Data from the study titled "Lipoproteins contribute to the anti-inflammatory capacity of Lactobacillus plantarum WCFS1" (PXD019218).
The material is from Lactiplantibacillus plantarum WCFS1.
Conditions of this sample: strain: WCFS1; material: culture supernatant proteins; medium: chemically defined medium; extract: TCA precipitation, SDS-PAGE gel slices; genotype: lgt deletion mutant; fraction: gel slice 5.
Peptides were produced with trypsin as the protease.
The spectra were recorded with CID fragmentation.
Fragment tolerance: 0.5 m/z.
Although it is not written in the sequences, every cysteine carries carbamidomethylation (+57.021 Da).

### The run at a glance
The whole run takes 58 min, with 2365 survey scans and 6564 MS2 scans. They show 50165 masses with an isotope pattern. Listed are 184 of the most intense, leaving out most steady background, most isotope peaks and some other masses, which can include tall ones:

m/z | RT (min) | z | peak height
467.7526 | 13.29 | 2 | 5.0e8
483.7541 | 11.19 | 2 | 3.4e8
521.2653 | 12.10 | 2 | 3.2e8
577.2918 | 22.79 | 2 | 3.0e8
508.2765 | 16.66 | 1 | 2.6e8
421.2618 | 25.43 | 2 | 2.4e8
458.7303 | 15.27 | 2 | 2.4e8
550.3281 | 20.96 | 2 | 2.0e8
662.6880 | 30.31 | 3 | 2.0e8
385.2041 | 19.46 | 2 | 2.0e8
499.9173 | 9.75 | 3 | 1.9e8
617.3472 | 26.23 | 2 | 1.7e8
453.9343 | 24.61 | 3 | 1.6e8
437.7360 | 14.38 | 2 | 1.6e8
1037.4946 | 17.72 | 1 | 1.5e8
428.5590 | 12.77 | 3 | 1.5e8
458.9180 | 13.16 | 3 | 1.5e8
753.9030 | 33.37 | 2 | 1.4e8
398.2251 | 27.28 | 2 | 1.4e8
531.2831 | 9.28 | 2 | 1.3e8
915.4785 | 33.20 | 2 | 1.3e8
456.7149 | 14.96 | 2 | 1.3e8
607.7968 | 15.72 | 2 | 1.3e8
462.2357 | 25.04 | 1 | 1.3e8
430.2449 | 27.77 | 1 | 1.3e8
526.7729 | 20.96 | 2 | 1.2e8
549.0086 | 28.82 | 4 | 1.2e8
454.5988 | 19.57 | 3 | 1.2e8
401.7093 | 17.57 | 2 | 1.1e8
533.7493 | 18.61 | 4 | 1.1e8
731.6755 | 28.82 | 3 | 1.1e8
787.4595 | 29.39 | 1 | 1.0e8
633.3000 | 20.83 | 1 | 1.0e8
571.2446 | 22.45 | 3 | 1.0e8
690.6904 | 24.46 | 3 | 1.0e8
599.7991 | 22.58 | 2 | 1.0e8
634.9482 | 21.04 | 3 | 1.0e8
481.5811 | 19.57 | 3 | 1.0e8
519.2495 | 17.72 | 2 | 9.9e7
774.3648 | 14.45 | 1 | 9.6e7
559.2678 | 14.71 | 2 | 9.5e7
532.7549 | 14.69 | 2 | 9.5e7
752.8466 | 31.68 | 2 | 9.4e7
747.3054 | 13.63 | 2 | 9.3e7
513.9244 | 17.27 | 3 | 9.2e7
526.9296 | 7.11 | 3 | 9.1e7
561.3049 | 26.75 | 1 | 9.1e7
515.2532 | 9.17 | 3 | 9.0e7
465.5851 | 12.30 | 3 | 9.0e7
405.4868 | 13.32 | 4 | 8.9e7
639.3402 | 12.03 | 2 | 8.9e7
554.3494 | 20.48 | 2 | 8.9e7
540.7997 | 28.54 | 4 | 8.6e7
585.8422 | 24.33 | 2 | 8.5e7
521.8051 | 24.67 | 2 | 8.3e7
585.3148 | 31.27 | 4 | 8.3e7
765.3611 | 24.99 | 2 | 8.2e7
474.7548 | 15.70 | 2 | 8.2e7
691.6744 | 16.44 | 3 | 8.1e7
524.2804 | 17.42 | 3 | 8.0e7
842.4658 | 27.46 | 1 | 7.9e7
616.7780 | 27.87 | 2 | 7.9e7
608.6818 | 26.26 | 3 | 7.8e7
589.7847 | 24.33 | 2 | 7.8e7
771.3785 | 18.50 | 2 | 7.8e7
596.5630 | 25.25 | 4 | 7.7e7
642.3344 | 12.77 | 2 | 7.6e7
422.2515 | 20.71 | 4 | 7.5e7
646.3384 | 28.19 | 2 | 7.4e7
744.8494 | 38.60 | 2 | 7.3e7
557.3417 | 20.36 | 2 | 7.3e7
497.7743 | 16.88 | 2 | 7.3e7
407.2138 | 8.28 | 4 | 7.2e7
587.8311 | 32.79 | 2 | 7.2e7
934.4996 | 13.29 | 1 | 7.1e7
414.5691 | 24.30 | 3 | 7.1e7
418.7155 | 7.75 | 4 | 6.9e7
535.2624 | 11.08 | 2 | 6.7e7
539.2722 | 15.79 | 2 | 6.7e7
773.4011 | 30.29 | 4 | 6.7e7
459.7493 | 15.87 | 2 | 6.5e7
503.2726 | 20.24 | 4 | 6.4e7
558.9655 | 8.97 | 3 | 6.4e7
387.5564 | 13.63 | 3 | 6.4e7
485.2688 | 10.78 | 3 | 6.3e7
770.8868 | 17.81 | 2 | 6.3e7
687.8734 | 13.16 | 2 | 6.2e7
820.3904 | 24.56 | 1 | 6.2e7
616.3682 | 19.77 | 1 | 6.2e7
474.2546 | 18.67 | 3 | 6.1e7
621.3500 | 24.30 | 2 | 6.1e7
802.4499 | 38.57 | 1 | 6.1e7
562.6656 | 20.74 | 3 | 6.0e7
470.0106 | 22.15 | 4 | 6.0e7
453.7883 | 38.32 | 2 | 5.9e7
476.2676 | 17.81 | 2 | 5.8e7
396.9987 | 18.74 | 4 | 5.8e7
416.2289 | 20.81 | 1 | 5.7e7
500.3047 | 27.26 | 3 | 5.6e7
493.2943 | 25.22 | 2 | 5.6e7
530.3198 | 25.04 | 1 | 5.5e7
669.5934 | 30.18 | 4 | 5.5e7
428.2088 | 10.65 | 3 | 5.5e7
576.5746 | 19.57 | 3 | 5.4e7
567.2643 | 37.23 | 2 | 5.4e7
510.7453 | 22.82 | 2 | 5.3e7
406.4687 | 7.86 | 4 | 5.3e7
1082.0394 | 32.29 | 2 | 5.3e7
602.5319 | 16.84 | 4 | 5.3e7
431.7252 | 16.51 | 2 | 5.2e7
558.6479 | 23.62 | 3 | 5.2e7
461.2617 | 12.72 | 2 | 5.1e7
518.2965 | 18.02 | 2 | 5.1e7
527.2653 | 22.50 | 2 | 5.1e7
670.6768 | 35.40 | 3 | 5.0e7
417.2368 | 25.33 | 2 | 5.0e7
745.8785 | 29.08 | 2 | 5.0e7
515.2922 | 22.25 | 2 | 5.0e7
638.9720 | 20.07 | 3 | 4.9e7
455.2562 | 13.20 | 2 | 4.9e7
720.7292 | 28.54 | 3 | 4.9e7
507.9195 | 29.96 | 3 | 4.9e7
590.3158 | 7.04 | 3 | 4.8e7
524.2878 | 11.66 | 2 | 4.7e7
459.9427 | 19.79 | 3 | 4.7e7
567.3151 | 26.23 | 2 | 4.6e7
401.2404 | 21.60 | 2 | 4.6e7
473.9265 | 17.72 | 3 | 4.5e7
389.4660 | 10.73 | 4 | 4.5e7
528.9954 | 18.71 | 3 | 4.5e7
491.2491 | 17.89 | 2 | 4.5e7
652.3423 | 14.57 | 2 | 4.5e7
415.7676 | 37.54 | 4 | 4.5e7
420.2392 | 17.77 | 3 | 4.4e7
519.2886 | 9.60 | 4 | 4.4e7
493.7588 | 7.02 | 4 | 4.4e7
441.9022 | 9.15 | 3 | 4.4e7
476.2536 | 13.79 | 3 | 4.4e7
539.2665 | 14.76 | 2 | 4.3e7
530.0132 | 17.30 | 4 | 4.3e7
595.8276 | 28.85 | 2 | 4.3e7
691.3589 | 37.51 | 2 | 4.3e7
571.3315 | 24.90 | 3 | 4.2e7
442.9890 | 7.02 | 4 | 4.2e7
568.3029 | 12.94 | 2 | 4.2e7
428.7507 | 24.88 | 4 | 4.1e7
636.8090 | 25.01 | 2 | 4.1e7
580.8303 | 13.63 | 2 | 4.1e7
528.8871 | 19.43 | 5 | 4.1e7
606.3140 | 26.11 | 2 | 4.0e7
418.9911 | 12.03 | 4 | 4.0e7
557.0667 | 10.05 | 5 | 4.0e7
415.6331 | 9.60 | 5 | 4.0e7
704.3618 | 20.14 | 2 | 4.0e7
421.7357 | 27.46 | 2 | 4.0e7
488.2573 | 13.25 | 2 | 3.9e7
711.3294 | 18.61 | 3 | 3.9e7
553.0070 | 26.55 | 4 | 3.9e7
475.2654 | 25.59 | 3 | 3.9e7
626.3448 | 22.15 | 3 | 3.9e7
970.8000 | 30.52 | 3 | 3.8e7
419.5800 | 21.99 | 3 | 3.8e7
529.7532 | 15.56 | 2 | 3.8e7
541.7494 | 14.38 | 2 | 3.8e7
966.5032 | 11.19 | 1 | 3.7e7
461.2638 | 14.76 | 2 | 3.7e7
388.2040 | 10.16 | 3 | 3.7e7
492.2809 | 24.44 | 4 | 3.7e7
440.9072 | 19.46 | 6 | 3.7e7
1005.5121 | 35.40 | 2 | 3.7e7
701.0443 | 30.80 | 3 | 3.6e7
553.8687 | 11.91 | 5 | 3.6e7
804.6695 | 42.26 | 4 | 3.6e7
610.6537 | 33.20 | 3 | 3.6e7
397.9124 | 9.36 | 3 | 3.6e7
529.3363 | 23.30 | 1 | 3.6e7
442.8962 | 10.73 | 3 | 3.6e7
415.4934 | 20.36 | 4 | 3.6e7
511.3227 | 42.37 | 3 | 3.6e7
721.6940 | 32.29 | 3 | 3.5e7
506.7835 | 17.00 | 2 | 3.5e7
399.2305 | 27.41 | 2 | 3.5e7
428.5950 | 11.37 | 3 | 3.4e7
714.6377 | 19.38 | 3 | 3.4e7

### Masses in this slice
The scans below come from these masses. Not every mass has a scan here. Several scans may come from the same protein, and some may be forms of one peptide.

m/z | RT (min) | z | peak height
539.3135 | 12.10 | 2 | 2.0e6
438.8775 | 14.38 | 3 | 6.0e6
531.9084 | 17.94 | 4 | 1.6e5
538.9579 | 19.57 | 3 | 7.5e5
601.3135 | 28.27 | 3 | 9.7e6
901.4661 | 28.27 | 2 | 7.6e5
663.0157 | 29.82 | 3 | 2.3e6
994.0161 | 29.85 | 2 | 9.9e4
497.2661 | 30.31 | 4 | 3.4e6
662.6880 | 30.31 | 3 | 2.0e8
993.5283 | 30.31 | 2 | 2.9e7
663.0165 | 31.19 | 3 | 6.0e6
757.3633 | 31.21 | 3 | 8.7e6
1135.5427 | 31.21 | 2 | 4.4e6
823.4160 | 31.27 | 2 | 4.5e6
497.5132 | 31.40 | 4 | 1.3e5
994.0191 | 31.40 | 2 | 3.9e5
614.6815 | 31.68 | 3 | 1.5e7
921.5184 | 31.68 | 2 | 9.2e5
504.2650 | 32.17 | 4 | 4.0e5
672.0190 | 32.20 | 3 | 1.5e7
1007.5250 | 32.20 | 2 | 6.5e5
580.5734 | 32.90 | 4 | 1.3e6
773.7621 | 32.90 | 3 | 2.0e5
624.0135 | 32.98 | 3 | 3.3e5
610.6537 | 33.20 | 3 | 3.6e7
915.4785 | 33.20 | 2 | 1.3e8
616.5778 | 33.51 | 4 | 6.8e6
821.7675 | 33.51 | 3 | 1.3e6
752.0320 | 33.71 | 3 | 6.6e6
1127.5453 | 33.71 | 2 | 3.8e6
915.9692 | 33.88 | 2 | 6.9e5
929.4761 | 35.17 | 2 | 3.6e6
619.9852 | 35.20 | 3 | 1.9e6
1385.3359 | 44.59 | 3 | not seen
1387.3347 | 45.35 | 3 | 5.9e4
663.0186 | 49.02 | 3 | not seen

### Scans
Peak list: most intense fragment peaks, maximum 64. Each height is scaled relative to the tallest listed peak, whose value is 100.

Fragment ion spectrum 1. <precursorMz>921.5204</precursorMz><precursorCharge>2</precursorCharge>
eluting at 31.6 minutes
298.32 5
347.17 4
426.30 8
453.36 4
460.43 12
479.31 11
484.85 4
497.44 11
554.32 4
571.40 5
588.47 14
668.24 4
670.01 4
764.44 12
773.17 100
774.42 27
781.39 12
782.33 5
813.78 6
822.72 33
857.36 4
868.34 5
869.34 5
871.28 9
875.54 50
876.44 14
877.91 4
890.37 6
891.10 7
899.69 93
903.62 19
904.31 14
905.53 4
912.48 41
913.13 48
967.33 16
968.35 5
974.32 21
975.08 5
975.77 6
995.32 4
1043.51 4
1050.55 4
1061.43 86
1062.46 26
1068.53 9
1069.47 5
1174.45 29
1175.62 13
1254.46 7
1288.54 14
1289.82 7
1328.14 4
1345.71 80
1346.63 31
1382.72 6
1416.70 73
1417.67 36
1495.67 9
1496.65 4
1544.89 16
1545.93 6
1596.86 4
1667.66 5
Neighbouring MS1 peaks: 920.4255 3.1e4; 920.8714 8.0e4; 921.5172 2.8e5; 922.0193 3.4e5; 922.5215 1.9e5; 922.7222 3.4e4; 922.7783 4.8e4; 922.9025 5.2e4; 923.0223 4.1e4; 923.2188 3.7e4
First choice: TPVKAGNLSVTWQLTAR (confident)
Peak labels:
* 347.17 = y3 +TAR
* 460.43 = y4 +L
* 588.47 = y5 +Q
* 875.54 = y7 +TW
* 974.32 = y8 +V
* 1061.43 = y9 +S
* 1174.45 = y10 +L
* 1288.54 = y11 +N
* 1345.71 = y12 +G
* 1416.70 = y13 +A
* 1544.89 = y14 +K
* 773.17 = y14^2
* 822.72 = y15^2 +V
* 871.28 = y16^2 +P
* 298.32 = b3 +TPV
* 426.30 = b4 +K
* 497.44 = b5 +A
* 554.32 = b6 +G
* 668.24 = b7 +N
* 781.39 = b8 +L
* 868.34 = b9 +S
* 967.33 = b10 +V
* 1068.53 = b11 +T
* 1254.46 = b12 +W
* 1382.72 = b13 +Q
* 1495.67 = b14 +L
* 1596.86 = b15 +T
* 1667.66 = b16 +A
* 571.40 = y5-17
* 857.36 = y7-18
* 1043.51 = y9-18
* 479.31 = b5-18
* 764.44 = b8-17
* 1050.55 = b11-18
* 912.48 = precursor-18^2
* 782.33 = b8 isotope
* 876.44 = y7 isotope
* 968.35 = b10 isotope
* 1062.46 = y9 isotope
* 1069.47 = b11 isotope
* 1175.62 = y10 isotope
* 1346.63 = y12 isotope
* 1417.67 = y13 isotope
* 1496.65 = b14 isotope
* 1545.93 = y14 isotope

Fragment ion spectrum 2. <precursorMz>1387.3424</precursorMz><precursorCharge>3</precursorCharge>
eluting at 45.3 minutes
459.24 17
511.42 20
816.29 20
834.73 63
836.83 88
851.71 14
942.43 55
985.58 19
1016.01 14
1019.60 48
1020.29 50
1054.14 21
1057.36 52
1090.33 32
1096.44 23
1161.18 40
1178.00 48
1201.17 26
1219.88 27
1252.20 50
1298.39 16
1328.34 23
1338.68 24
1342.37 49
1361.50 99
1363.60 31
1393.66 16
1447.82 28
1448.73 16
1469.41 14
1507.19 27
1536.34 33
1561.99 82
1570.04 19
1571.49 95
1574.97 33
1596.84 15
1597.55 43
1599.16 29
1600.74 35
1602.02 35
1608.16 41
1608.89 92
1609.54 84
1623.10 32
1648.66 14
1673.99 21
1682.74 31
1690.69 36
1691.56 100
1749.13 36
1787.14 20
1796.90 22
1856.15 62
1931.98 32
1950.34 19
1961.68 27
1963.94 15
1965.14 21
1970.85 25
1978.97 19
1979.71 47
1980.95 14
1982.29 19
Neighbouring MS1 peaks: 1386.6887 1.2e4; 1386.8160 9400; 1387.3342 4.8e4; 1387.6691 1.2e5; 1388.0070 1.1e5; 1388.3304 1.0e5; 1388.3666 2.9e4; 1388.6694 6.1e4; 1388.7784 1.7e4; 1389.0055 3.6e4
First choice: AYLGSTWYPGGPLNTNIGSVM(ox)YEPQS(fo)IEAPQNTFIDGK (tentative)
Peak labels:
* 1019.60 = y9
* 1090.33 = y10 +A
* 1447.82 = y13 +S(fo)IE
* 836.83 = y15^2 +PQ
* 1965.14 = y17 +YE
* 1178.00 = y21^2
* 1342.37 = y24^2 +TNI
* 1609.54 = y30^2
* 1691.56 = y31^2 +Y
* 942.43 = b8
* 1096.44 = b10 +PG
* 1363.60 = b13 +GPL
* 1571.49 = b29^2
* 1978.97 = b36^2
* 1016.01 = b20-18^2
* 1856.15 = b34-18^2
* 1448.73 = y13 isotope

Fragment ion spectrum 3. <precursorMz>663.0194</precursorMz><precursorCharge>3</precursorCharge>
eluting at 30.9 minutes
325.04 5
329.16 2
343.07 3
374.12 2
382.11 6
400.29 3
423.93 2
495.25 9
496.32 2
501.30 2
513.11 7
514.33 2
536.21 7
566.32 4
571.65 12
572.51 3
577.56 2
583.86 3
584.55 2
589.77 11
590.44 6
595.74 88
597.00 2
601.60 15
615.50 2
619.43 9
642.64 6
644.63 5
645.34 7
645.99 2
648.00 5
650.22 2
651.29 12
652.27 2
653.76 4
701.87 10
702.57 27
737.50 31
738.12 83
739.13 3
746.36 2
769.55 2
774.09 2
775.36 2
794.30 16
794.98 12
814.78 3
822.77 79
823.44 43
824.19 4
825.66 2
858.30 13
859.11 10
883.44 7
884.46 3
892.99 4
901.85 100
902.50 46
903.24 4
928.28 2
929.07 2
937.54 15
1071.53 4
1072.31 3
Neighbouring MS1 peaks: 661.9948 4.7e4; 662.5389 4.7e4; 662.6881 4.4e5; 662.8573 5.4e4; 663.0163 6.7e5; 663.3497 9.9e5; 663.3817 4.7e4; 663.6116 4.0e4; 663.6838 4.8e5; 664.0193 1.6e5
First choice: IASAGIANFAPLDEQN(deam)AKR (leaning) or IASAGIANFAPLDEQ(deam)NAKR (doubtful)
Peak labels for the leading candidate:
* 1071.53 = y9
* 536.21 = y9^2
* 571.65 = y10^2 +A
* 645.34 = y11^2 +F
* 702.57 = y12^2 +N
* 738.12 = y13^2 +A
* 794.30 = y14^2 +I
* 822.77 = y15^2 +G
* 858.30 = y16^2 +A
* 901.85 = y17^2 +S
* 601.60 = y17^3
* 937.54 = y18^2 +A
* 343.07 = b4
* 400.29 = b5 +G
* 619.43 = y18-18^3
* 495.25 = b6-18
* 566.32 = b7-18
* 496.32 = b6-18 isotope

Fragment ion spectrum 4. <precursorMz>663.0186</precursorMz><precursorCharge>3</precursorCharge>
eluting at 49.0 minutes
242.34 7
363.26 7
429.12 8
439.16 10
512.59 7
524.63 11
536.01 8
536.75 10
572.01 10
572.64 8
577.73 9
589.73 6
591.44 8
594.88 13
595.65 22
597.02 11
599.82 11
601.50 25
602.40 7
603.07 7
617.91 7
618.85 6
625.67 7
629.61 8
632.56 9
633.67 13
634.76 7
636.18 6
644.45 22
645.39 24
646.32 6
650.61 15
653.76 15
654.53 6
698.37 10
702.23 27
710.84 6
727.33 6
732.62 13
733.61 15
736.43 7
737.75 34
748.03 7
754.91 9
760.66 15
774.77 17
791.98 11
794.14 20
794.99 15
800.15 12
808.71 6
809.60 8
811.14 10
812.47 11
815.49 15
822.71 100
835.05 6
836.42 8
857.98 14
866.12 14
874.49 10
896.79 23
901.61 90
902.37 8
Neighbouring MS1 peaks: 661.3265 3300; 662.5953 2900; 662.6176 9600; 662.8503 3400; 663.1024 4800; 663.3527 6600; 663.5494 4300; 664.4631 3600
First choice: IASAGIANFAPLDEQN(deam)AKR (tentative) or IASAGIANFAPLDEQNAKR via the M+1 peak (doubtful) or IASAGIANFAPLDEQ(deam)NAKR (doubtful)
Peak labels for the leading candidate:
* 536.75 = y9^2
* 572.01 = y10^2 +A
* 645.39 = y11^2 +F
* 702.23 = y12^2 +N
* 737.75 = y13^2 +A
* 822.71 = y15^2 +GI
* 901.61 = y17^2 +SA
* 698.37 = b8

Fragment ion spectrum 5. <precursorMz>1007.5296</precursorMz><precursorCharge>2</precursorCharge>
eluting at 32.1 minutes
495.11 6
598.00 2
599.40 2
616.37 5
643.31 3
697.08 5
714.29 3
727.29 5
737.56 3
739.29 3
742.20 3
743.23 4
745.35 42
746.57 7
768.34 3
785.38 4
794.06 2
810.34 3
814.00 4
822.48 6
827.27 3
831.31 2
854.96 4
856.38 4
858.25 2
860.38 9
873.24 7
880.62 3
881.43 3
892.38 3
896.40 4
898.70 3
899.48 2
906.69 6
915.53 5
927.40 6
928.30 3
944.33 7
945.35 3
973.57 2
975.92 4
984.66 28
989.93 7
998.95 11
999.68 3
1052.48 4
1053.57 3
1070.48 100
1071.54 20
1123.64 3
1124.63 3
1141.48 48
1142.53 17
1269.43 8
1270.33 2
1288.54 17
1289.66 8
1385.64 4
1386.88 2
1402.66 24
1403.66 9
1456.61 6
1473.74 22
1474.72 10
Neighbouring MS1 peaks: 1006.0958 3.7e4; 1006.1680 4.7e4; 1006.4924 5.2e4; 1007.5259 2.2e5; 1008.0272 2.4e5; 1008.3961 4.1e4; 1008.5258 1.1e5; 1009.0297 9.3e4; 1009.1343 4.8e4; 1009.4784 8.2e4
First choice: IAS(fo)AGIANFAPLDEQNAKR (fairly confident)
Peak labels:
* 616.37 = y5
* 745.35 = y6 +E
* 860.38 = y7 +D
* 1070.48 = y9 +PL
* 1141.48 = y10 +A
* 1288.54 = y11 +F
* 1402.66 = y12 +N
* 1473.74 = y13 +A
* 822.48 = y15^2 +GI
* 944.33 = b10
* 727.29 = y6-18
* 1052.48 = y9-18
* 1385.64 = y12-17
* 1456.61 = y13-17
* 856.38 = b9-17
* 927.40 = b10-17
* 928.30 = b10-17 isotope
* 945.35 = b10 isotope
* 1053.57 = y9-18 isotope
* 1071.54 = y9 isotope
* 1142.53 = y10 isotope
* 1289.66 = y11 isotope
* 1403.66 = y12 isotope
* 1474.72 = y13 isotope

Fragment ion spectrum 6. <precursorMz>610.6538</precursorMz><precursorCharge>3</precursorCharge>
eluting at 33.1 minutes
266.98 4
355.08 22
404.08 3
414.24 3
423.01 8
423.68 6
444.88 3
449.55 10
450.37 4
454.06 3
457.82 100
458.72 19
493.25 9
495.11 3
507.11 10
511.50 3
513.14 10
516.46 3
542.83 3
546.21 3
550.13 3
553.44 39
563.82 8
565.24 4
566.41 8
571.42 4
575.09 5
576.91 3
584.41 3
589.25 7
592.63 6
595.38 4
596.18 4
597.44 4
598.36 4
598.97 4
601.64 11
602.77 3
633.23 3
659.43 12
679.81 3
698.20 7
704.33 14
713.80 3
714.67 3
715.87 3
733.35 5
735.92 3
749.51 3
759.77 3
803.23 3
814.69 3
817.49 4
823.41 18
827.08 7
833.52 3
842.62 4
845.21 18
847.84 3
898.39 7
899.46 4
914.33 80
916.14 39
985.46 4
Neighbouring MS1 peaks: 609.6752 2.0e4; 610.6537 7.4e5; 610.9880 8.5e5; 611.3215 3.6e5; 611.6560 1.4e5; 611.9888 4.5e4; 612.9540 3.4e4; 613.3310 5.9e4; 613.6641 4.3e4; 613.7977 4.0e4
First choice: IASAGIANFAPLDEQNAK (confident)
Peak labels:
* 589.25 = y5
* 704.33 = y6 +D
* 914.33 = y8 +PL
* 457.82 = y8^2
* 985.46 = y9 +A
* 493.25 = y9^2
* 659.43 = y12^2 +ANF
* 715.87 = y13^2 +I
* 823.41 = y16^2 +SAG
* 513.14 = b6
* 698.20 = b8 +AN
* 845.21 = b9 +F
* 423.01 = b9^2
* 916.14 = b10 +A
* 507.11 = b11^2 +P
* 495.11 = b6-18
* 449.55 = b10-18^2
* 566.41 = y10^2 or b7-18

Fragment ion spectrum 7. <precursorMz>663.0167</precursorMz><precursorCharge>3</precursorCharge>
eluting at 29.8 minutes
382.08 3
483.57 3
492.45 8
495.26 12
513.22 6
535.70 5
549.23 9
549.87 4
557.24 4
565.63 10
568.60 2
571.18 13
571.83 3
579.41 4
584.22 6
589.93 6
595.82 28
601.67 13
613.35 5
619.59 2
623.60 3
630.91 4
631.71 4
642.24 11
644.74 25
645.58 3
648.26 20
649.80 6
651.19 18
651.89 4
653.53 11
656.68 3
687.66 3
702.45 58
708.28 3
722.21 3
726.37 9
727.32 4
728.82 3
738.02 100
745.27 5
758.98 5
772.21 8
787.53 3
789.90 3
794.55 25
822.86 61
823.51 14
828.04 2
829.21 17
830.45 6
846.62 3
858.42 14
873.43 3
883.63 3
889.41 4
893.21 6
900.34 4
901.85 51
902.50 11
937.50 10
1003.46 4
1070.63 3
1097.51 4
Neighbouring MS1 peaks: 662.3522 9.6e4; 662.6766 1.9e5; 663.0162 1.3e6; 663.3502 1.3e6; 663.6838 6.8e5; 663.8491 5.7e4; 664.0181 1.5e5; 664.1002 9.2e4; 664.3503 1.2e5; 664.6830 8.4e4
Against scan 5, this peptide measures about 27.02 Da lighter. The peaks in common include scan 5's y6, y9 and y15^2.
First choice: IASAGIAN(deam)FAPLDEQNAKR (confident)
Peak labels:
* 745.27 = y6
* 1070.63 = y9 +PLD
* 571.18 = y10^2 +A
* 644.74 = y11^2 +F
* 702.45 = y12^2 +N(deam)
* 738.02 = y13^2 +A
* 492.45 = y13^3
* 794.55 = y14^2 +I
* 822.86 = y15^2 +G
* 549.23 = y15^3
* 858.42 = y16^2 +A
* 901.85 = y17^2 +S
* 601.67 = y17^3
* 937.50 = y18^2 +A
* 513.22 = b6
* 584.22 = b7 +A
* 495.26 = b6-18

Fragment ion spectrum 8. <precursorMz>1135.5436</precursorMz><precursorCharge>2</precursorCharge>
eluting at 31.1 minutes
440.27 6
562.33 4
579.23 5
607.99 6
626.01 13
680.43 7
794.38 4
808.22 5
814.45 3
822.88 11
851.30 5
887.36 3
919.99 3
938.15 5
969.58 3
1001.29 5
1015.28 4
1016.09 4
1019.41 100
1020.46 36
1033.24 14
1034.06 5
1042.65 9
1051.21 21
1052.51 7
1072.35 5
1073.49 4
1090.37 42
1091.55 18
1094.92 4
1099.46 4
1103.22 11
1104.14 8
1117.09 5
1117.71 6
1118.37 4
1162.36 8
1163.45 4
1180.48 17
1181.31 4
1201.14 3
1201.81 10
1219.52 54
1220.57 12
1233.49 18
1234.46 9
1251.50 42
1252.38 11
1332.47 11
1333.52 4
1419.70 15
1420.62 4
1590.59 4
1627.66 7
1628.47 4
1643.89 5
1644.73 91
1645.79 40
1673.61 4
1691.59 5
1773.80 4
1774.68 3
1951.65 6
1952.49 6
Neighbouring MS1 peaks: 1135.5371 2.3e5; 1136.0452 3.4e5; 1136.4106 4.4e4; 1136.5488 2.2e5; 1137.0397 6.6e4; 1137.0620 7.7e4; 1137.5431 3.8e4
First choice: SVM(ox)YEPQSIEAPQNTFIDGK (confident)
Peak labels:
* 579.23 = y5
* 680.43 = y6 +T
* 794.38 = y7 +N
* 1019.41 = y9 +PQ
* 1090.37 = y10 +A
* 1219.52 = y11 +E
* 1332.47 = y12 +I
* 1419.70 = y13 +S
* 1644.73 = y15 +PQ
* 822.88 = y15^2
* 1773.80 = y16 +E
* 887.36 = y16^2
* 1042.65 = y18^2 +M(ox)Y
* 626.01 = b5
* 851.30 = b7 +PQ
* 938.15 = b8 +S
* 1051.21 = b9 +I
* 1180.48 = b10 +E
* 1251.50 = b11 +A
* 1590.59 = b14 +PQN
* 1691.59 = b15 +T
* 1951.65 = b17 +FI
* 562.33 = y5-17
* 1001.29 = y9-18
* 1072.35 = y10-18
* 1627.66 = y15-17
* 607.99 = b5-18
* 1033.24 = b9-18
* 1162.36 = b10-18
* 1233.49 = b11-18
* 1673.61 = b15-18
* 1020.46 = y9 isotope
* 1034.06 = b9-18 isotope
* 1091.55 = y10 isotope
* 1181.31 = b10 isotope
* 1220.57 = y11 isotope
* 1252.38 = b11 isotope
* 1333.52 = y12 isotope
* 1420.62 = y13 isotope
* 1628.47 = y15-17 isotope
* 1645.79 = y15 isotope
* 1774.68 = y16 isotope
* 1952.49 = b17 isotope

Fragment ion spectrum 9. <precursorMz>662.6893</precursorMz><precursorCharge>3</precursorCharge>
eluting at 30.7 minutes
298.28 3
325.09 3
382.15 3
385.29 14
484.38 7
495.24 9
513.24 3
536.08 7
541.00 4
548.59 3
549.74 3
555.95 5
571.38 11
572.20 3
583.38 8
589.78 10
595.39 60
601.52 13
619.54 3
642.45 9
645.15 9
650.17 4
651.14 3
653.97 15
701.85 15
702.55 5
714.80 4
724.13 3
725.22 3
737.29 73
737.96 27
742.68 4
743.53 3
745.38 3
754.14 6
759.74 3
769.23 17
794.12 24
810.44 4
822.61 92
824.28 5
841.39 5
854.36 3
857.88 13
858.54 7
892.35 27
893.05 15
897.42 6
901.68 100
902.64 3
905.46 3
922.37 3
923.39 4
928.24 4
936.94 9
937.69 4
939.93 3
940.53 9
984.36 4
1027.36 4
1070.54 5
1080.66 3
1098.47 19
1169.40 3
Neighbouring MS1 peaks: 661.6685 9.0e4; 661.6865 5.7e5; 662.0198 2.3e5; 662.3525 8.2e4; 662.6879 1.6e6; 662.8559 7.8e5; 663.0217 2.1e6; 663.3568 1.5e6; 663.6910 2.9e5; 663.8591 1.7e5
Against scan 7, this peptide measures about 0.98 Da lighter. Recurring here: scan 7's y6, y9, y10^2, y11^2, y14^2, y15^2, y17^2 and y17^3.
First choice: IASAGIANFAPLDEQNAKR (confident)
Peak labels:
* 745.38 = y6
* 1070.54 = y9 +PLD
* 536.08 = y9^2
* 571.38 = y10^2 +A
* 645.15 = y11^2 +F
* 701.85 = y12^2 +N
* 737.29 = y13^2 +A
* 794.12 = y14^2 +I
* 822.61 = y15^2 +G
* 857.88 = y16^2 +A
* 901.68 = y17^2 +S
* 601.52 = y17^3
* 936.94 = y18^2 +A
* 513.24 = b6
* 595.39 = y17-18^3
* 382.15 = b5-18
* 495.24 = b6-18

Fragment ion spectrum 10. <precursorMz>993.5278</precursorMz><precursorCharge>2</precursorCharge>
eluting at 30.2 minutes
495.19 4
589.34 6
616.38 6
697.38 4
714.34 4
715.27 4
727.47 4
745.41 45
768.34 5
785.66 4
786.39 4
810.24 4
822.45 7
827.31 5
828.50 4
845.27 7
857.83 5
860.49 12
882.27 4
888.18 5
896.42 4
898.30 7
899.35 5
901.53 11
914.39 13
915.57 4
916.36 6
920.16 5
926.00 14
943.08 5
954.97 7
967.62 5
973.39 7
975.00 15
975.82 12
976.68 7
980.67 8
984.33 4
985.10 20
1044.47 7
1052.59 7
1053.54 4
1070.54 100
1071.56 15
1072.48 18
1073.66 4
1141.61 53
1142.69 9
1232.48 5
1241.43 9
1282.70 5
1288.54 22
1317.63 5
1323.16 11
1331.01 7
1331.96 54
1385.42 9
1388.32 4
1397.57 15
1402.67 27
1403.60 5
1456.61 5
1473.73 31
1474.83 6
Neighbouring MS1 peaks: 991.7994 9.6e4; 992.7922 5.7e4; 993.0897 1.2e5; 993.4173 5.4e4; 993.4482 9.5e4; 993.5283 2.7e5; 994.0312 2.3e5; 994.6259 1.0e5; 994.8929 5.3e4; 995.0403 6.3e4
The same neutral mass as scan 9, at another charge and at about the same time. Recurring here: that scan's y6, y9, y15^2 and y17^2.
First choice: IASAGIANFAPLDEQNAKR (confident)
Peak labels:
* 616.38 = y5
* 745.41 = y6 +E
* 860.49 = y7 +D
* 973.39 = y8 +L
* 1070.54 = y9 +P
* 1141.61 = y10 +A
* 1288.54 = y11 +F
* 1402.67 = y12 +N
* 1473.73 = y13 +A
* 822.45 = y15^2 +GI
* 901.53 = y17^2 +SA
* 916.36 = b10
* 727.47 = y6-18
* 1052.59 = y9-18
* 1456.61 = y13-17
* 495.19 = b6-18
* 1071.56 = y9 isotope
* 1142.69 = y10 isotope
* 1403.60 = y12 isotope
* 1474.83 = y13 isotope

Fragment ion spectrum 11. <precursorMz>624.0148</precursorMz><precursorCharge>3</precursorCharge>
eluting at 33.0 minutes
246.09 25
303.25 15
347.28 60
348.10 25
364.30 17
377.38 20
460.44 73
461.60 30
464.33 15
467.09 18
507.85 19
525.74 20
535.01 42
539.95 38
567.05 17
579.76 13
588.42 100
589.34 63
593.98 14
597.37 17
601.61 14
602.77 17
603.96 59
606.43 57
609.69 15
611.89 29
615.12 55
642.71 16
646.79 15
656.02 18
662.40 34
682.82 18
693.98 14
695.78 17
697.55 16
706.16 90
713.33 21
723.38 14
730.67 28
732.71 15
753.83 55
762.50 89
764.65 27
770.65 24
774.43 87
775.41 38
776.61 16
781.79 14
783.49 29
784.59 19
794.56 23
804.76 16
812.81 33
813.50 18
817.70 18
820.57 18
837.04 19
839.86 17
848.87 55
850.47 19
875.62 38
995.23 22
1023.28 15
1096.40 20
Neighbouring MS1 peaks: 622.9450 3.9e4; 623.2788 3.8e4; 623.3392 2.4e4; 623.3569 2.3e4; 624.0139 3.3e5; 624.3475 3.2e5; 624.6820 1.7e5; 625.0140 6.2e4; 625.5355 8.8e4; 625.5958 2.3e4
Against scan 1, this peptide measures about 28.00 Da heavier. Shared peaks include scan 1's y3, y4, y5 and y7.
First choice: TPVKAGNLS(fo)VTWQLTAR (leaning) or T(fo)PVKAGNLSVTWQLTAR (doubtful)
Peak labels for the leading candidate:
* 246.09 = y2 +AR
* 347.28 = y3 +T
* 460.44 = y4 +L
* 588.42 = y5 +Q
* 774.43 = y6 +W
* 875.62 = y7 +T
* 706.16 = b13^2
* 762.50 = b14^2 +L
* 812.81 = b15^2 +T
* 848.87 = b16^2 +A
* 539.95 = b11-18^2
* 461.60 = y4 isotope
* 775.41 = y6 isotope

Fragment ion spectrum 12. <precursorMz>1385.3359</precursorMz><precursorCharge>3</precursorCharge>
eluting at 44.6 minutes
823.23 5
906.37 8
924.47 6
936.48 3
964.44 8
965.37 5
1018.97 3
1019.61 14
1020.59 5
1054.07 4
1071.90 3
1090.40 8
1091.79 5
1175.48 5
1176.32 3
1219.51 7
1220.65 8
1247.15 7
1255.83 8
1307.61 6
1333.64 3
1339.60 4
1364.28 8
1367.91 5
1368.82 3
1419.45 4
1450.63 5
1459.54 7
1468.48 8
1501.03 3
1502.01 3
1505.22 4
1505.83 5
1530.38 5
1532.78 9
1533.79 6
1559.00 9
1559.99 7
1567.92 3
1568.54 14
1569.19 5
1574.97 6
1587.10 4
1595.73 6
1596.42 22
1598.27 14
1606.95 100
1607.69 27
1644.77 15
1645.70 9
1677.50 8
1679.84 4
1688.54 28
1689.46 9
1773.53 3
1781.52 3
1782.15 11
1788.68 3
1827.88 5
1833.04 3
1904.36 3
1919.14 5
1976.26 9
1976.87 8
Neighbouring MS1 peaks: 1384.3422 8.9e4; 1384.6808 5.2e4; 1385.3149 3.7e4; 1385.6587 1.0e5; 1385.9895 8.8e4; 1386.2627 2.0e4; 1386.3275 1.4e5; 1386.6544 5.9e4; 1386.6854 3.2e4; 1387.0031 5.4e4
First choice: not identified

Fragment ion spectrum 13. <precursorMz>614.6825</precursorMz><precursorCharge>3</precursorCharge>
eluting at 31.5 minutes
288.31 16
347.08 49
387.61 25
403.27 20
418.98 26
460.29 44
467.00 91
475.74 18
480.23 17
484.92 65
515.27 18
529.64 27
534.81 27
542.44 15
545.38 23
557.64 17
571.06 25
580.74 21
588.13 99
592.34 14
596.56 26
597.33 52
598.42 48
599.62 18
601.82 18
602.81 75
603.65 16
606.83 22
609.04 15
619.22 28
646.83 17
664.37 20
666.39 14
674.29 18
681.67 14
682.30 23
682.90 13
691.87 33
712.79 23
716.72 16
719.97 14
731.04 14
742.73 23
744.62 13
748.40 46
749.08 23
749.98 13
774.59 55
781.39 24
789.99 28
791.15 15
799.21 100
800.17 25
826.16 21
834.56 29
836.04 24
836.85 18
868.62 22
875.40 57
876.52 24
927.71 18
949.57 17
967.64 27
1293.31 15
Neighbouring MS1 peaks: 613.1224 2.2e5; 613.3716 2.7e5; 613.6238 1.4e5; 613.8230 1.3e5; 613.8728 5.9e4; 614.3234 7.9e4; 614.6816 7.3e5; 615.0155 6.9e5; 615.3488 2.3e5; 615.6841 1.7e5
Same neutral mass as scan 1, at another charge and at about the same time. Shared peaks include scan 1's b8, b9, b10, y3, y4 and y7.
First choice: TPVKAGNLSVTWQLTAR (confident)
Peak labels:
* 347.08 = y3 +TAR
* 460.29 = y4 +L
* 774.59 = y6 +WQ
* 387.61 = y6^2
* 875.40 = y7 +T
* 781.39 = b8
* 868.62 = b9 +S
* 967.64 = b10 +V
* 534.81 = b11^2 +T
* 691.87 = b13^2 +WQ
* 748.40 = b14^2 +L
* 799.21 = b15^2 +T
* 834.56 = b16^2 +A
* 480.23 = b5-17
* 789.99 = b15-18^2
* 588.13 = y5 or y10^2
* 876.52 = y7 isotope

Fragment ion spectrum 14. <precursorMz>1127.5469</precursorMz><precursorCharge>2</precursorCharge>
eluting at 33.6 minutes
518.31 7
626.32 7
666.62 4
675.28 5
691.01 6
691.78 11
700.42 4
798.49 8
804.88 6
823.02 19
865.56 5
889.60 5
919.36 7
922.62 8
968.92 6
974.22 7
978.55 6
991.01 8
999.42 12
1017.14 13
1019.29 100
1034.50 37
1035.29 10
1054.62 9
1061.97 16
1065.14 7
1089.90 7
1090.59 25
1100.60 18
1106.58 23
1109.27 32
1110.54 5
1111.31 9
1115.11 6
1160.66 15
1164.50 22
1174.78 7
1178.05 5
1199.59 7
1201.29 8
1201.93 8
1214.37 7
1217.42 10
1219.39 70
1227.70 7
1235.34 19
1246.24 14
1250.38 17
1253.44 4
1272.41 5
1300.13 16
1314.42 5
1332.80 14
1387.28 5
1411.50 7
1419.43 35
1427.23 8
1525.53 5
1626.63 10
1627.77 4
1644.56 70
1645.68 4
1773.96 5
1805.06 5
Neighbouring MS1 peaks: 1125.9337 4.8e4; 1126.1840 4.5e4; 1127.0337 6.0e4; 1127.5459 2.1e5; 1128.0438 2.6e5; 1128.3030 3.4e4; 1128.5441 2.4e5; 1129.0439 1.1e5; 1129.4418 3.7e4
Compared with scan 8, this peptide measures about 15.99 Da lighter. The peaks in common include that scan's y9, y10, y11, y13, y15 and y15^2. Moved by the same mass, divided by the ion's charge: scan 8's b10 to 1164.50, b11 to 1235.34, y18^2 to 1034.50.
First choice: SVMYEPQSIEAPQNTFIDGK (confident)
Peak labels:
* 1019.29 = y9
* 1090.59 = y10 +A
* 1219.39 = y11 +E
* 666.62 = y12^2 +I
* 1419.43 = y13 +S
* 1644.56 = y15 +PQ
* 823.02 = y15^2
* 968.92 = y17^2 +YE
* 1034.50 = y18^2 +M
* 1164.50 = b10
* 1235.34 = b11 +A
* 1201.29 = y11-18
* 1626.63 = y15-18
* 1017.14 = b9-18
* 1217.42 = b11-18
* 1645.68 = y15 isotope

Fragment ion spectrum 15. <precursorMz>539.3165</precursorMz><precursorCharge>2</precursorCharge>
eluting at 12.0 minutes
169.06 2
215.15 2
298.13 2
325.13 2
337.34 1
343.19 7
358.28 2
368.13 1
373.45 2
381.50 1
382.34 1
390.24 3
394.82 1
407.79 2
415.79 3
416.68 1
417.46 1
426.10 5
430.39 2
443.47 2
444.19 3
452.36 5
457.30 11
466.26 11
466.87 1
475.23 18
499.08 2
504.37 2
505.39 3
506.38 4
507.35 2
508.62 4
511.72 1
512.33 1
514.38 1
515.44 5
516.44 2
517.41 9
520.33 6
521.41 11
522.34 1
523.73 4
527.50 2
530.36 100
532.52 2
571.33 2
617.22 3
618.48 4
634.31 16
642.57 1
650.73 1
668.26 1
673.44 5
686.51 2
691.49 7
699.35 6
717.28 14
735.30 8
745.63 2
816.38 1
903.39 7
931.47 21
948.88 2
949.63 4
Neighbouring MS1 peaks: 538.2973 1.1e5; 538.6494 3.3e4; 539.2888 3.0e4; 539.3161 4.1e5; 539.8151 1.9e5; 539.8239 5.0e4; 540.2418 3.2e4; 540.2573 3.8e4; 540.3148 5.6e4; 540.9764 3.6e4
First choice: RWYKTPVK (fairly confident)
Peak labels:
* 444.19 = y4
* 634.31 = b4
* 931.47 = b7 +TPV
* 466.26 = b7^2
* 617.22 = b4-17
* 717.28 = b5-18
* 457.30 = b7-18^2
* 735.30 = y6 or b5
* 530.36 = precursor-18^2

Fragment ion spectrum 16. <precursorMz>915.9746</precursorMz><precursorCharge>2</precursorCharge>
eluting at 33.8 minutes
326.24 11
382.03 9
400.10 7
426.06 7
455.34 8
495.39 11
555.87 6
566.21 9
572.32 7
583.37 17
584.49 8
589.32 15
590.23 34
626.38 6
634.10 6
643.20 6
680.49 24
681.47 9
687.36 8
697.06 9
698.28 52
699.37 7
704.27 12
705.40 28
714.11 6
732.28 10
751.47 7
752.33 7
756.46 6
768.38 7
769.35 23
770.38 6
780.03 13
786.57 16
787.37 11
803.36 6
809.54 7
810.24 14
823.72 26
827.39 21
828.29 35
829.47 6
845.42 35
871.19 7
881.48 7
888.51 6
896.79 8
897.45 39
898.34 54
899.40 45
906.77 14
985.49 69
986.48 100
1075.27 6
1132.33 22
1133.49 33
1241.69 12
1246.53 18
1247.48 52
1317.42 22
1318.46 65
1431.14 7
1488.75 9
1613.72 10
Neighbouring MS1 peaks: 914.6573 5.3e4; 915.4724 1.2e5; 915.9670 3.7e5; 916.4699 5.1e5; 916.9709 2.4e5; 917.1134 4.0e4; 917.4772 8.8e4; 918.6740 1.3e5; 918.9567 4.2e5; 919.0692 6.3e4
Relative to scan 6, this peptide measures about 1.00 Da heavier. Shared peaks include scan 6's b8, b9 and y16^2.
First choice: IASAGIANFAPLDEQN(deam)AK (leaning) or IASAGIANFAPLDEQ(deam)NAK (doubtful)
Peak labels for the leading candidate:
* 590.23 = y5
* 705.40 = y6 +D
* 986.48 = y9 +APL
* 1133.49 = y10 +F
* 1247.48 = y11 +N
* 1318.46 = y12 +A
* 1488.75 = y14 +GI
* 823.72 = y16^2 +SA
* 400.10 = b5
* 698.28 = b8 +IAN
* 845.42 = b9 +F
* 1241.69 = b13
* 1613.72 = b16 +EQN(deam)
* 572.32 = y5-18
* 687.36 = y6-18
* 382.03 = b5-18
* 495.39 = b6-18
* 566.21 = b7-18
* 680.49 = b8-18
* 827.39 = b9-18
* 828.29 = b9-17
* 888.51 = a10
* 898.34 = b10-18 or y8-17
* 906.77 = precursor-18^2
* 681.47 = b8-18 isotope
* 699.37 = b8 isotope
* 829.47 = b9-17 isotope

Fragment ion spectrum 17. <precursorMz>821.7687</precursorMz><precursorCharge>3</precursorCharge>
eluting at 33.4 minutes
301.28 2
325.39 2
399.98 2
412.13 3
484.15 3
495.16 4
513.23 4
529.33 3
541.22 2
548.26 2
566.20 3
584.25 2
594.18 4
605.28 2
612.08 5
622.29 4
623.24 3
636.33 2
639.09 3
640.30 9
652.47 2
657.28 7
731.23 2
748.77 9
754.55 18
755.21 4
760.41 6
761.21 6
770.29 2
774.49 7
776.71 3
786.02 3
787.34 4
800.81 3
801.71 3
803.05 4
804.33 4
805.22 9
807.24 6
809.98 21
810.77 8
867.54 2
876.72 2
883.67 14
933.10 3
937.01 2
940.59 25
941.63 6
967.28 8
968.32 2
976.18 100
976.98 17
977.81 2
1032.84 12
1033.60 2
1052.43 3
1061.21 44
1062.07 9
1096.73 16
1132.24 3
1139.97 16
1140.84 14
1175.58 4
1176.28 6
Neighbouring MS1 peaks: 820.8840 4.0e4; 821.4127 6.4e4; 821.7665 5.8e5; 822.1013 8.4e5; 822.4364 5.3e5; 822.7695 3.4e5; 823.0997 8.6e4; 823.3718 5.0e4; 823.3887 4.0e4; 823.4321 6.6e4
Against scan 9, the neutral mass is about 477.24 Da heavier. Shared peaks include scan 9's b6. Shifted by that mass, divided by the ion's charge: scan 9's y9^2 to 774.49 (y12^2 here), y10^2 to 809.98 (y13^2 here), y11^2 to 883.67 (y14^2 here), y12^2 to 940.59 (y15^2 here), y13^2 to 976.18 (y16^2 here).
First choice: IASAGIANFAPLDEQNAKRWYK (confident)
Peak labels:
* 652.47 = y4
* 774.49 = y12^2
* 809.98 = y13^2 +A
* 883.67 = y14^2 +F
* 940.59 = y15^2 +N
* 976.18 = y16^2 +A
* 1032.84 = y17^2 +I
* 1061.21 = y18^2 +G
* 1096.73 = y19^2 +A
* 1139.97 = y20^2 +S
* 1175.58 = y21^2 +A
* 513.23 = b6
* 584.25 = b7 +A
* 754.55 = y20-18^3

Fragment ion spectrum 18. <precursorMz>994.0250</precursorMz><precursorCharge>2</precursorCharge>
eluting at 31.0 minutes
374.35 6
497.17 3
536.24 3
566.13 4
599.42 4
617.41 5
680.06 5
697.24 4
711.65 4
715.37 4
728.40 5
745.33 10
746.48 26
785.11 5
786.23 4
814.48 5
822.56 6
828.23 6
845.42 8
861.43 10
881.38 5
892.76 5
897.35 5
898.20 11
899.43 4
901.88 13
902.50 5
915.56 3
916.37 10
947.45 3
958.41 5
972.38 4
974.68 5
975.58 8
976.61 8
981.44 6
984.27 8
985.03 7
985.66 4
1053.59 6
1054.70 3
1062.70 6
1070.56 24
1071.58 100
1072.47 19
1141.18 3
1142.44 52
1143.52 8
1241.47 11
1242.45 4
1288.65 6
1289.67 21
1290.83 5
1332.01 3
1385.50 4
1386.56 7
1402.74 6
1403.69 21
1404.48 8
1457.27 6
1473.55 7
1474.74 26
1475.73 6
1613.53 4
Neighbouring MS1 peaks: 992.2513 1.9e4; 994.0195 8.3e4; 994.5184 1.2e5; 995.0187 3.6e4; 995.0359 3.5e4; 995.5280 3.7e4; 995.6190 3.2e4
Relative to scan 6, this peptide measures about 157.10 Da heavier. The peaks in common include that scan's b9 and b10. Moved by the same mass, divided by the ion's charge: scan 6's y5 to 746.48 (y6 here), y6 to 861.43 (y7 here), y8 to 1071.58 (y9 here), y8^2 to 536.24 (y9^2 here), y9 to 1142.44 (y10 here).
First choice: IASAGIANFAPLDEQN(deam)AKR (fairly confident) or IASAGIANFAPLDEQ(deam)NAKR (doubtful)
Peak labels for the leading candidate:
* 374.35 = y3 +AKR
* 617.41 = y5 +QN(deam)
* 746.48 = y6 +E
* 861.43 = y7 +D
* 1071.58 = y9 +PL
* 536.24 = y9^2
* 1142.44 = y10 +A
* 1289.67 = y11 +F
* 1403.69 = y12 +N
* 1474.74 = y13 +A
* 901.88 = y17^2
* 845.42 = b9
* 916.37 = b10 +A
* 1241.47 = b13 +PLD
* 599.42 = y5-18
* 728.40 = y6-18
* 1053.59 = y9-18
* 898.20 = b18-18^2
* 1054.70 = y9-18 isotope
* 1072.47 = y9 isotope
* 1143.52 = y10 isotope
* 1242.45 = b13 isotope
* 1290.83 = y11 isotope
* 1475.73 = y13 isotope

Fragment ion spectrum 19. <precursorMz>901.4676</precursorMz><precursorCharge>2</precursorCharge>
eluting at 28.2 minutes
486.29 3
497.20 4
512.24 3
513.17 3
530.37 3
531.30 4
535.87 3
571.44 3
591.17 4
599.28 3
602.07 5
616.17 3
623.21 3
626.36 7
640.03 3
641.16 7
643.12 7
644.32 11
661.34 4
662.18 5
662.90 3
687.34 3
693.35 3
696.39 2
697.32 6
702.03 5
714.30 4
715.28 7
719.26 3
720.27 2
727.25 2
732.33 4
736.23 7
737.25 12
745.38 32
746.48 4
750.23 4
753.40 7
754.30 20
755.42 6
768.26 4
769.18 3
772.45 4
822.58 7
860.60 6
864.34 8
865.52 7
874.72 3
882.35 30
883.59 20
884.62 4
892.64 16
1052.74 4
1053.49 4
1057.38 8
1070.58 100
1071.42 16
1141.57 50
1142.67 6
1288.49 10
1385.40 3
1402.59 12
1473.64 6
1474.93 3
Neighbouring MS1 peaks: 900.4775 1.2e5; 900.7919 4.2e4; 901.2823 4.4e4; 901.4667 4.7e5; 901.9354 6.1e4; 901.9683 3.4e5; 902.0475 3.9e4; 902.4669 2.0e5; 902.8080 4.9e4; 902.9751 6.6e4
Against scan 10, this peptide measures about 184.12 Da lighter. Recurring here: scan 10's y5, y6, y9, y10, y11, y12 and y13. Moved by the same mass: that scan's b10 to 732.33 (b8 here).
First choice: SAGIANFAPLDEQNAKR (confident)
Peak labels:
* 616.17 = y5
* 745.38 = y6 +E
* 1070.58 = y9 +PLD
* 1141.57 = y10 +A
* 1288.49 = y11 +F
* 1402.59 = y12 +N
* 1473.64 = y13 +A
* 737.25 = y13^2
* 661.34 = b7
* 732.33 = b8 +A
* 1057.38 = b11 +PLD
* 599.28 = y5-17
* 727.25 = y6-18
* 497.20 = b6-17
* 643.12 = b7-18
* 644.32 = b7-17
* 714.30 = b8-18
* 715.28 = b8-17
* 486.29 = a6
* 892.64 = precursor-18^2
* 746.48 = y6 isotope
* 1071.42 = y9 isotope
* 1142.67 = y10 isotope

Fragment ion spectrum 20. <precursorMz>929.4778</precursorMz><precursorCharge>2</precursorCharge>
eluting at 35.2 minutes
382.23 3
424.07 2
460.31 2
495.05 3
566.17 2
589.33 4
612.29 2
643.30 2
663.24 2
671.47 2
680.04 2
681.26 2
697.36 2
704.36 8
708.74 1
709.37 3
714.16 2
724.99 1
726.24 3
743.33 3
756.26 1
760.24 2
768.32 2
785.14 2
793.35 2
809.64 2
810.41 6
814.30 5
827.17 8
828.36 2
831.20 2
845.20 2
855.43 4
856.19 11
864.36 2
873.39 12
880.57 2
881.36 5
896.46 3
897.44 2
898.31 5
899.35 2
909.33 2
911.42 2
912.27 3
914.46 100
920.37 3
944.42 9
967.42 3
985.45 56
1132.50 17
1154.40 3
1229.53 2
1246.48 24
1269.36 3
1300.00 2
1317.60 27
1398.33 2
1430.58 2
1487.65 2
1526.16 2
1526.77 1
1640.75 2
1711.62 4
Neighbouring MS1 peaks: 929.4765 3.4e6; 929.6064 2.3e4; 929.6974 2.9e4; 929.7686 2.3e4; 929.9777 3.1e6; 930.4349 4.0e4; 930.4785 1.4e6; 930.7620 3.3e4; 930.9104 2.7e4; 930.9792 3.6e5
Compared with scan 6, the neutral mass is about 28.00 Da heavier. The peaks in common include scan 6's y5, y6, y8 and y9. Shifted by that mass: scan 6's b8 to 726.24, b9 to 873.39, b10 to 944.42.
First choice: IAS(fo)AGIANFAPLDEQNAK (fairly confident)
Peak labels:
* 589.33 = y5
* 704.36 = y6 +D
* 914.46 = y8 +PL
* 985.45 = y9 +A
* 1132.50 = y10 +F
* 1246.48 = y11 +N
* 1317.60 = y12 +A
* 612.29 = b7
* 726.24 = b8 +N
* 873.39 = b9 +F
* 944.42 = b10 +A
* 1154.40 = b12 +PL
* 1526.77 = b15 +DEQ
* 1640.75 = b16 +N
* 1711.62 = b17 +A
* 896.46 = y8-18
* 967.42 = y9-18
* 1229.53 = y11-17
* 709.37 = b8-17
* 855.43 = b9-18
* 856.19 = b9-17
* 920.37 = precursor-18^2

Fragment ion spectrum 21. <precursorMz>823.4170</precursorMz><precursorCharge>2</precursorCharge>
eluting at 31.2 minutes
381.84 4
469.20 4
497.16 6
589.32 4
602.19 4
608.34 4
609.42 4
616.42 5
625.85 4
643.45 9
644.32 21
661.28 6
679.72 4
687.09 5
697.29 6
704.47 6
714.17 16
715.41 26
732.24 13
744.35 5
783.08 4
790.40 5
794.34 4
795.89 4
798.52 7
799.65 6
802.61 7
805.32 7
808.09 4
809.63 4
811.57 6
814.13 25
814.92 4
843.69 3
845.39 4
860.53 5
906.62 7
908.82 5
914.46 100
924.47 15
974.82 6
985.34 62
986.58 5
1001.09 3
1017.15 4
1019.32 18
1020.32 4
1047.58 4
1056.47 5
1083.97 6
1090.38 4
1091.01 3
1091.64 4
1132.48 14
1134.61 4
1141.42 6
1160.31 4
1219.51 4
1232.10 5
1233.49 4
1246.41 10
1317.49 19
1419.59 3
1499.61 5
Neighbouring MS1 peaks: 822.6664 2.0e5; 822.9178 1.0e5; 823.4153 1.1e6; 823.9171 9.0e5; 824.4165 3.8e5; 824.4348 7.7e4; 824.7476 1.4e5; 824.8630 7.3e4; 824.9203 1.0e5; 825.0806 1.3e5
Against scan 19, the neutral mass is about 156.10 Da lighter. The peaks in common include scan 19's b7 and b8. Shifted by that mass: that scan's y6 to 589.32 (y5 here), y9 to 914.46 (y8 here), y10 to 985.34 (y9 here), y11 to 1132.48 (y10 here), y12 to 1246.41 (y11 here).
First choice: SAGIANFAPLDEQNAK (confident)
Peak labels:
* 589.32 = y5
* 914.46 = y8 +PLD
* 985.34 = y9 +A
* 1132.48 = y10 +F
* 1246.41 = y11 +N
* 1317.49 = y12 +A
* 744.35 = y14^2 +GI
* 661.28 = b7
* 732.24 = b8 +A
* 1499.61 = b15
* 497.16 = b6-17
* 643.45 = b7-18
* 644.32 = b7-17
* 714.17 = b8-18
* 924.47 = b10-18
* 814.13 = precursor-18^2

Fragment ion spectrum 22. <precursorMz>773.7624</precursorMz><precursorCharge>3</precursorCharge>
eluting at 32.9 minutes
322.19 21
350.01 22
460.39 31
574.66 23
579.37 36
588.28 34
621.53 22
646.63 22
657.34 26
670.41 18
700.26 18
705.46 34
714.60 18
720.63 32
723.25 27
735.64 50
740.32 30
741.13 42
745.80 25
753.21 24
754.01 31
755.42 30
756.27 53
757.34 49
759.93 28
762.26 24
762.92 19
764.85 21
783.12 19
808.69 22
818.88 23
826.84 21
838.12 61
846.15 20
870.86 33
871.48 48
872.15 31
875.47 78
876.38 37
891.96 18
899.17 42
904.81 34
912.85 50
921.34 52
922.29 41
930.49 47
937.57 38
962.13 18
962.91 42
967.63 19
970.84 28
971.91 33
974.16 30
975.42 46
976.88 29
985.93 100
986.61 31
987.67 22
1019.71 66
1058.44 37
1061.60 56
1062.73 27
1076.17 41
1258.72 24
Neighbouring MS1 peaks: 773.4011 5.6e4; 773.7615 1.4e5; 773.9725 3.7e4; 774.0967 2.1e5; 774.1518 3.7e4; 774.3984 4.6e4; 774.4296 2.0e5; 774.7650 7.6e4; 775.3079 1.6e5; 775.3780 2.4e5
Against scan 1, this peptide measures about 477.24 Da heavier. Recurring here: that scan's y4, y5, y7, y9 and y16^2. Shifted by that mass: that scan's b8 to 1258.72 (b11 here).
First choice: WYKTPVKAGNLSVTWQLTAR (fairly confident)
Peak labels:
* 460.39 = y4
* 588.28 = y5 +Q
* 875.47 = y7 +TW
* 1061.60 = y9 +SV
* 871.48 = y16^2
* 985.93 = y18^2 +KT
* 350.01 = b2 +WY
* 579.37 = b4 +KT
* 1258.72 = b11
* 723.25 = b13^2 +SV
* 930.49 = b16^2 +TWQ
* 322.19 = a2
* 876.38 = y7 isotope
* 1062.73 = y9 isotope

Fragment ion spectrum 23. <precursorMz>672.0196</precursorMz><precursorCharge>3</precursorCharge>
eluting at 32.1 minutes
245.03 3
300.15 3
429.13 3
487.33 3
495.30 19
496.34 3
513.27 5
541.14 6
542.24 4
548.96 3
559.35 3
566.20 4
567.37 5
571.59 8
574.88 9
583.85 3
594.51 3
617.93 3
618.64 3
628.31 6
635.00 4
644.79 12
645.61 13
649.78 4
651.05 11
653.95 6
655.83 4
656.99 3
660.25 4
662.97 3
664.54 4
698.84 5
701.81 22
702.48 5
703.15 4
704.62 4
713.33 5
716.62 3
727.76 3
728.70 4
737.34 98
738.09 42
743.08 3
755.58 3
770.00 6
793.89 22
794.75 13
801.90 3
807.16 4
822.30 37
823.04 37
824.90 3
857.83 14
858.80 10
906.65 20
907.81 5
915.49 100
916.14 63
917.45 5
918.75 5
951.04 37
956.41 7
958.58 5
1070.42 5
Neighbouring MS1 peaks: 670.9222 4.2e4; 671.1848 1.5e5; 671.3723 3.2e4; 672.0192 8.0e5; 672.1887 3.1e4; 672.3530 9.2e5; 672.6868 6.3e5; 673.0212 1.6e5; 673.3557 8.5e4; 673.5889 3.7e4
Compared with scan 9, the neutral mass is about 27.99 Da heavier. Recurring here: scan 9's y9, y11^2, y12^2, y13^2, y14^2, y15^2 and y16^2. Shifted by that mass, divided by the ion's charge: scan 9's y17^2 to 915.49, y18^2 to 951.04.
First choice: IAS(fo)AGIANFAPLDEQNAKR (fairly confident)
Peak labels:
* 1070.42 = y9
* 644.79 = y11^2 +FA
* 701.81 = y12^2 +N
* 737.34 = y13^2 +A
* 793.89 = y14^2 +I
* 822.30 = y15^2 +G
* 857.83 = y16^2 +A
* 915.49 = y17^2 +S(fo)
* 951.04 = y18^2 +A
* 300.15 = b3 +IAS(fo)
* 906.65 = y17-18^2

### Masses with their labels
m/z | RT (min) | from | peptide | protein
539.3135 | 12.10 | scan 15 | RWYKTPVK | Adherence protein, chitin-binding domain (F9UP60)
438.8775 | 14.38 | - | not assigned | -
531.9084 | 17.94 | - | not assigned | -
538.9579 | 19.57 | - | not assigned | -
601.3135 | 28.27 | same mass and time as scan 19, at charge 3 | SAGIANFAPLDEQNAKR | Adherence protein, chitin-binding domain (F9UP60)
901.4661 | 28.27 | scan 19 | SAGIANFAPLDEQNAKR | Adherence protein, chitin-binding domain (F9UP60)
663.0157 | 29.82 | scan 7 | IASAGIAN(deam)FAPLDEQNAKR | Adherence protein, chitin-binding domain (F9UP60)
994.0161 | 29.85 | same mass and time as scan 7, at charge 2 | IASAGIAN(deam)FAPLDEQNAKR | Adherence protein, chitin-binding domain (F9UP60)
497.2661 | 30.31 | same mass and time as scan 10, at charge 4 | IASAGIANFAPLDEQNAKR | Adherence protein, chitin-binding domain (F9UP60)
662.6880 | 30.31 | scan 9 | IASAGIANFAPLDEQNAKR | Adherence protein, chitin-binding domain (F9UP60)
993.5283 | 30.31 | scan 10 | IASAGIANFAPLDEQNAKR | Adherence protein, chitin-binding domain (F9UP60)
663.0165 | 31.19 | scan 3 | IASAGIANFAPLDEQN(deam)AKR (site uncertain) | Adherence protein, chitin-binding domain (F9UP60)
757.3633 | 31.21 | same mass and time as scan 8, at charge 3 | SVM(ox)YEPQSIEAPQNTFIDGK | Adherence protein, chitin-binding domain (F9UP60)
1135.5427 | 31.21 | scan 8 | SVM(ox)YEPQSIEAPQNTFIDGK | Adherence protein, chitin-binding domain (F9UP60)
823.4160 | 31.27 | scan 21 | SAGIANFAPLDEQNAK | Adherence protein, chitin-binding domain (F9UP60)
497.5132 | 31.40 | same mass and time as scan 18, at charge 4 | IASAGIANFAPLDEQN(deam)AKR (site uncertain) | Adherence protein, chitin-binding domain (F9UP60)
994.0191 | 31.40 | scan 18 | IASAGIANFAPLDEQN(deam)AKR (site uncertain) | Adherence protein, chitin-binding domain (F9UP60)
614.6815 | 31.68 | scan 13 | TPVKAGNLSVTWQLTAR | Adherence protein, chitin-binding domain (F9UP60)
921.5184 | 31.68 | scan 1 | TPVKAGNLSVTWQLTAR | Adherence protein, chitin-binding domain (F9UP60)
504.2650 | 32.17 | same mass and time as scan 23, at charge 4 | IAS(fo)AGIANFAPLDEQNAKR | Adherence protein, chitin-binding domain (F9UP60)
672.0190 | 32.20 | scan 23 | IAS(fo)AGIANFAPLDEQNAKR | Adherence protein, chitin-binding domain (F9UP60)
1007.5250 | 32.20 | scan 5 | IAS(fo)AGIANFAPLDEQNAKR | Adherence protein, chitin-binding domain (F9UP60)
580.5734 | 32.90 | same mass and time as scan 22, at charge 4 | WYKTPVKAGNLSVTWQLTAR | Adherence protein, chitin-binding domain (F9UP60)
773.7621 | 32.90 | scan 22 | WYKTPVKAGNLSVTWQLTAR | Adherence protein, chitin-binding domain (F9UP60)
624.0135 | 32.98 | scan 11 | TPVKAGNLS(fo)VTWQLTAR (uncertain) | Adherence protein, chitin-binding domain (F9UP60), if the peptide is right
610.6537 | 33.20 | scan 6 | IASAGIANFAPLDEQNAK | Adherence protein, chitin-binding domain (F9UP60)
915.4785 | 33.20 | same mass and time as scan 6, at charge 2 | IASAGIANFAPLDEQNAK | Adherence protein, chitin-binding domain (F9UP60)
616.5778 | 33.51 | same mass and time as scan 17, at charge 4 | IASAGIANFAPLDEQNAKRWYK | Adherence protein, chitin-binding domain (F9UP60)
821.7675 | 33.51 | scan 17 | IASAGIANFAPLDEQNAKRWYK | Adherence protein, chitin-binding domain (F9UP60)
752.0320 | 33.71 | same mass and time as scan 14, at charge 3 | SVMYEPQSIEAPQNTFIDGK | Adherence protein, chitin-binding domain (F9UP60)
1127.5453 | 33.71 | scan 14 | SVMYEPQSIEAPQNTFIDGK | Adherence protein, chitin-binding domain (F9UP60)
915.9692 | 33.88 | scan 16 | IASAGIANFAPLDEQN(deam)AK (site uncertain) | Adherence protein, chitin-binding domain (F9UP60)
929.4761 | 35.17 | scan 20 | IAS(fo)AGIANFAPLDEQNAK | Adherence protein, chitin-binding domain (F9UP60)
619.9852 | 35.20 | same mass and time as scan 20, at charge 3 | IAS(fo)AGIANFAPLDEQNAK | Adherence protein, chitin-binding domain (F9UP60)
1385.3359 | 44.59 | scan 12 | not assigned | -
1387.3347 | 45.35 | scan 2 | AYLGSTWYPGGPLNTNIGSVM(ox)YEPQS(fo)IEAPQNTFIDGK (only a guess) | Adherence protein, chitin-binding domain (F9UP60), if the peptide is right
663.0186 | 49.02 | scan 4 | IASAGIANFAPLDEQN(deam)AKR (modification uncertain) | Adherence protein, chitin-binding domain (F9UP60)

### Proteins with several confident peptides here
- Scans 1, 3, 4, 5, 6, 7, 8, 9, 10, 13, 14, 15, 16, 17, 18, 19, 20, 21, 22 and 23: 9 peptides of Adherence protein, chitin-binding domain (lp_1697, F9UP60). These scans cover residues 62-120 of its 201 residues. Scans 2 and 11 may belong here too.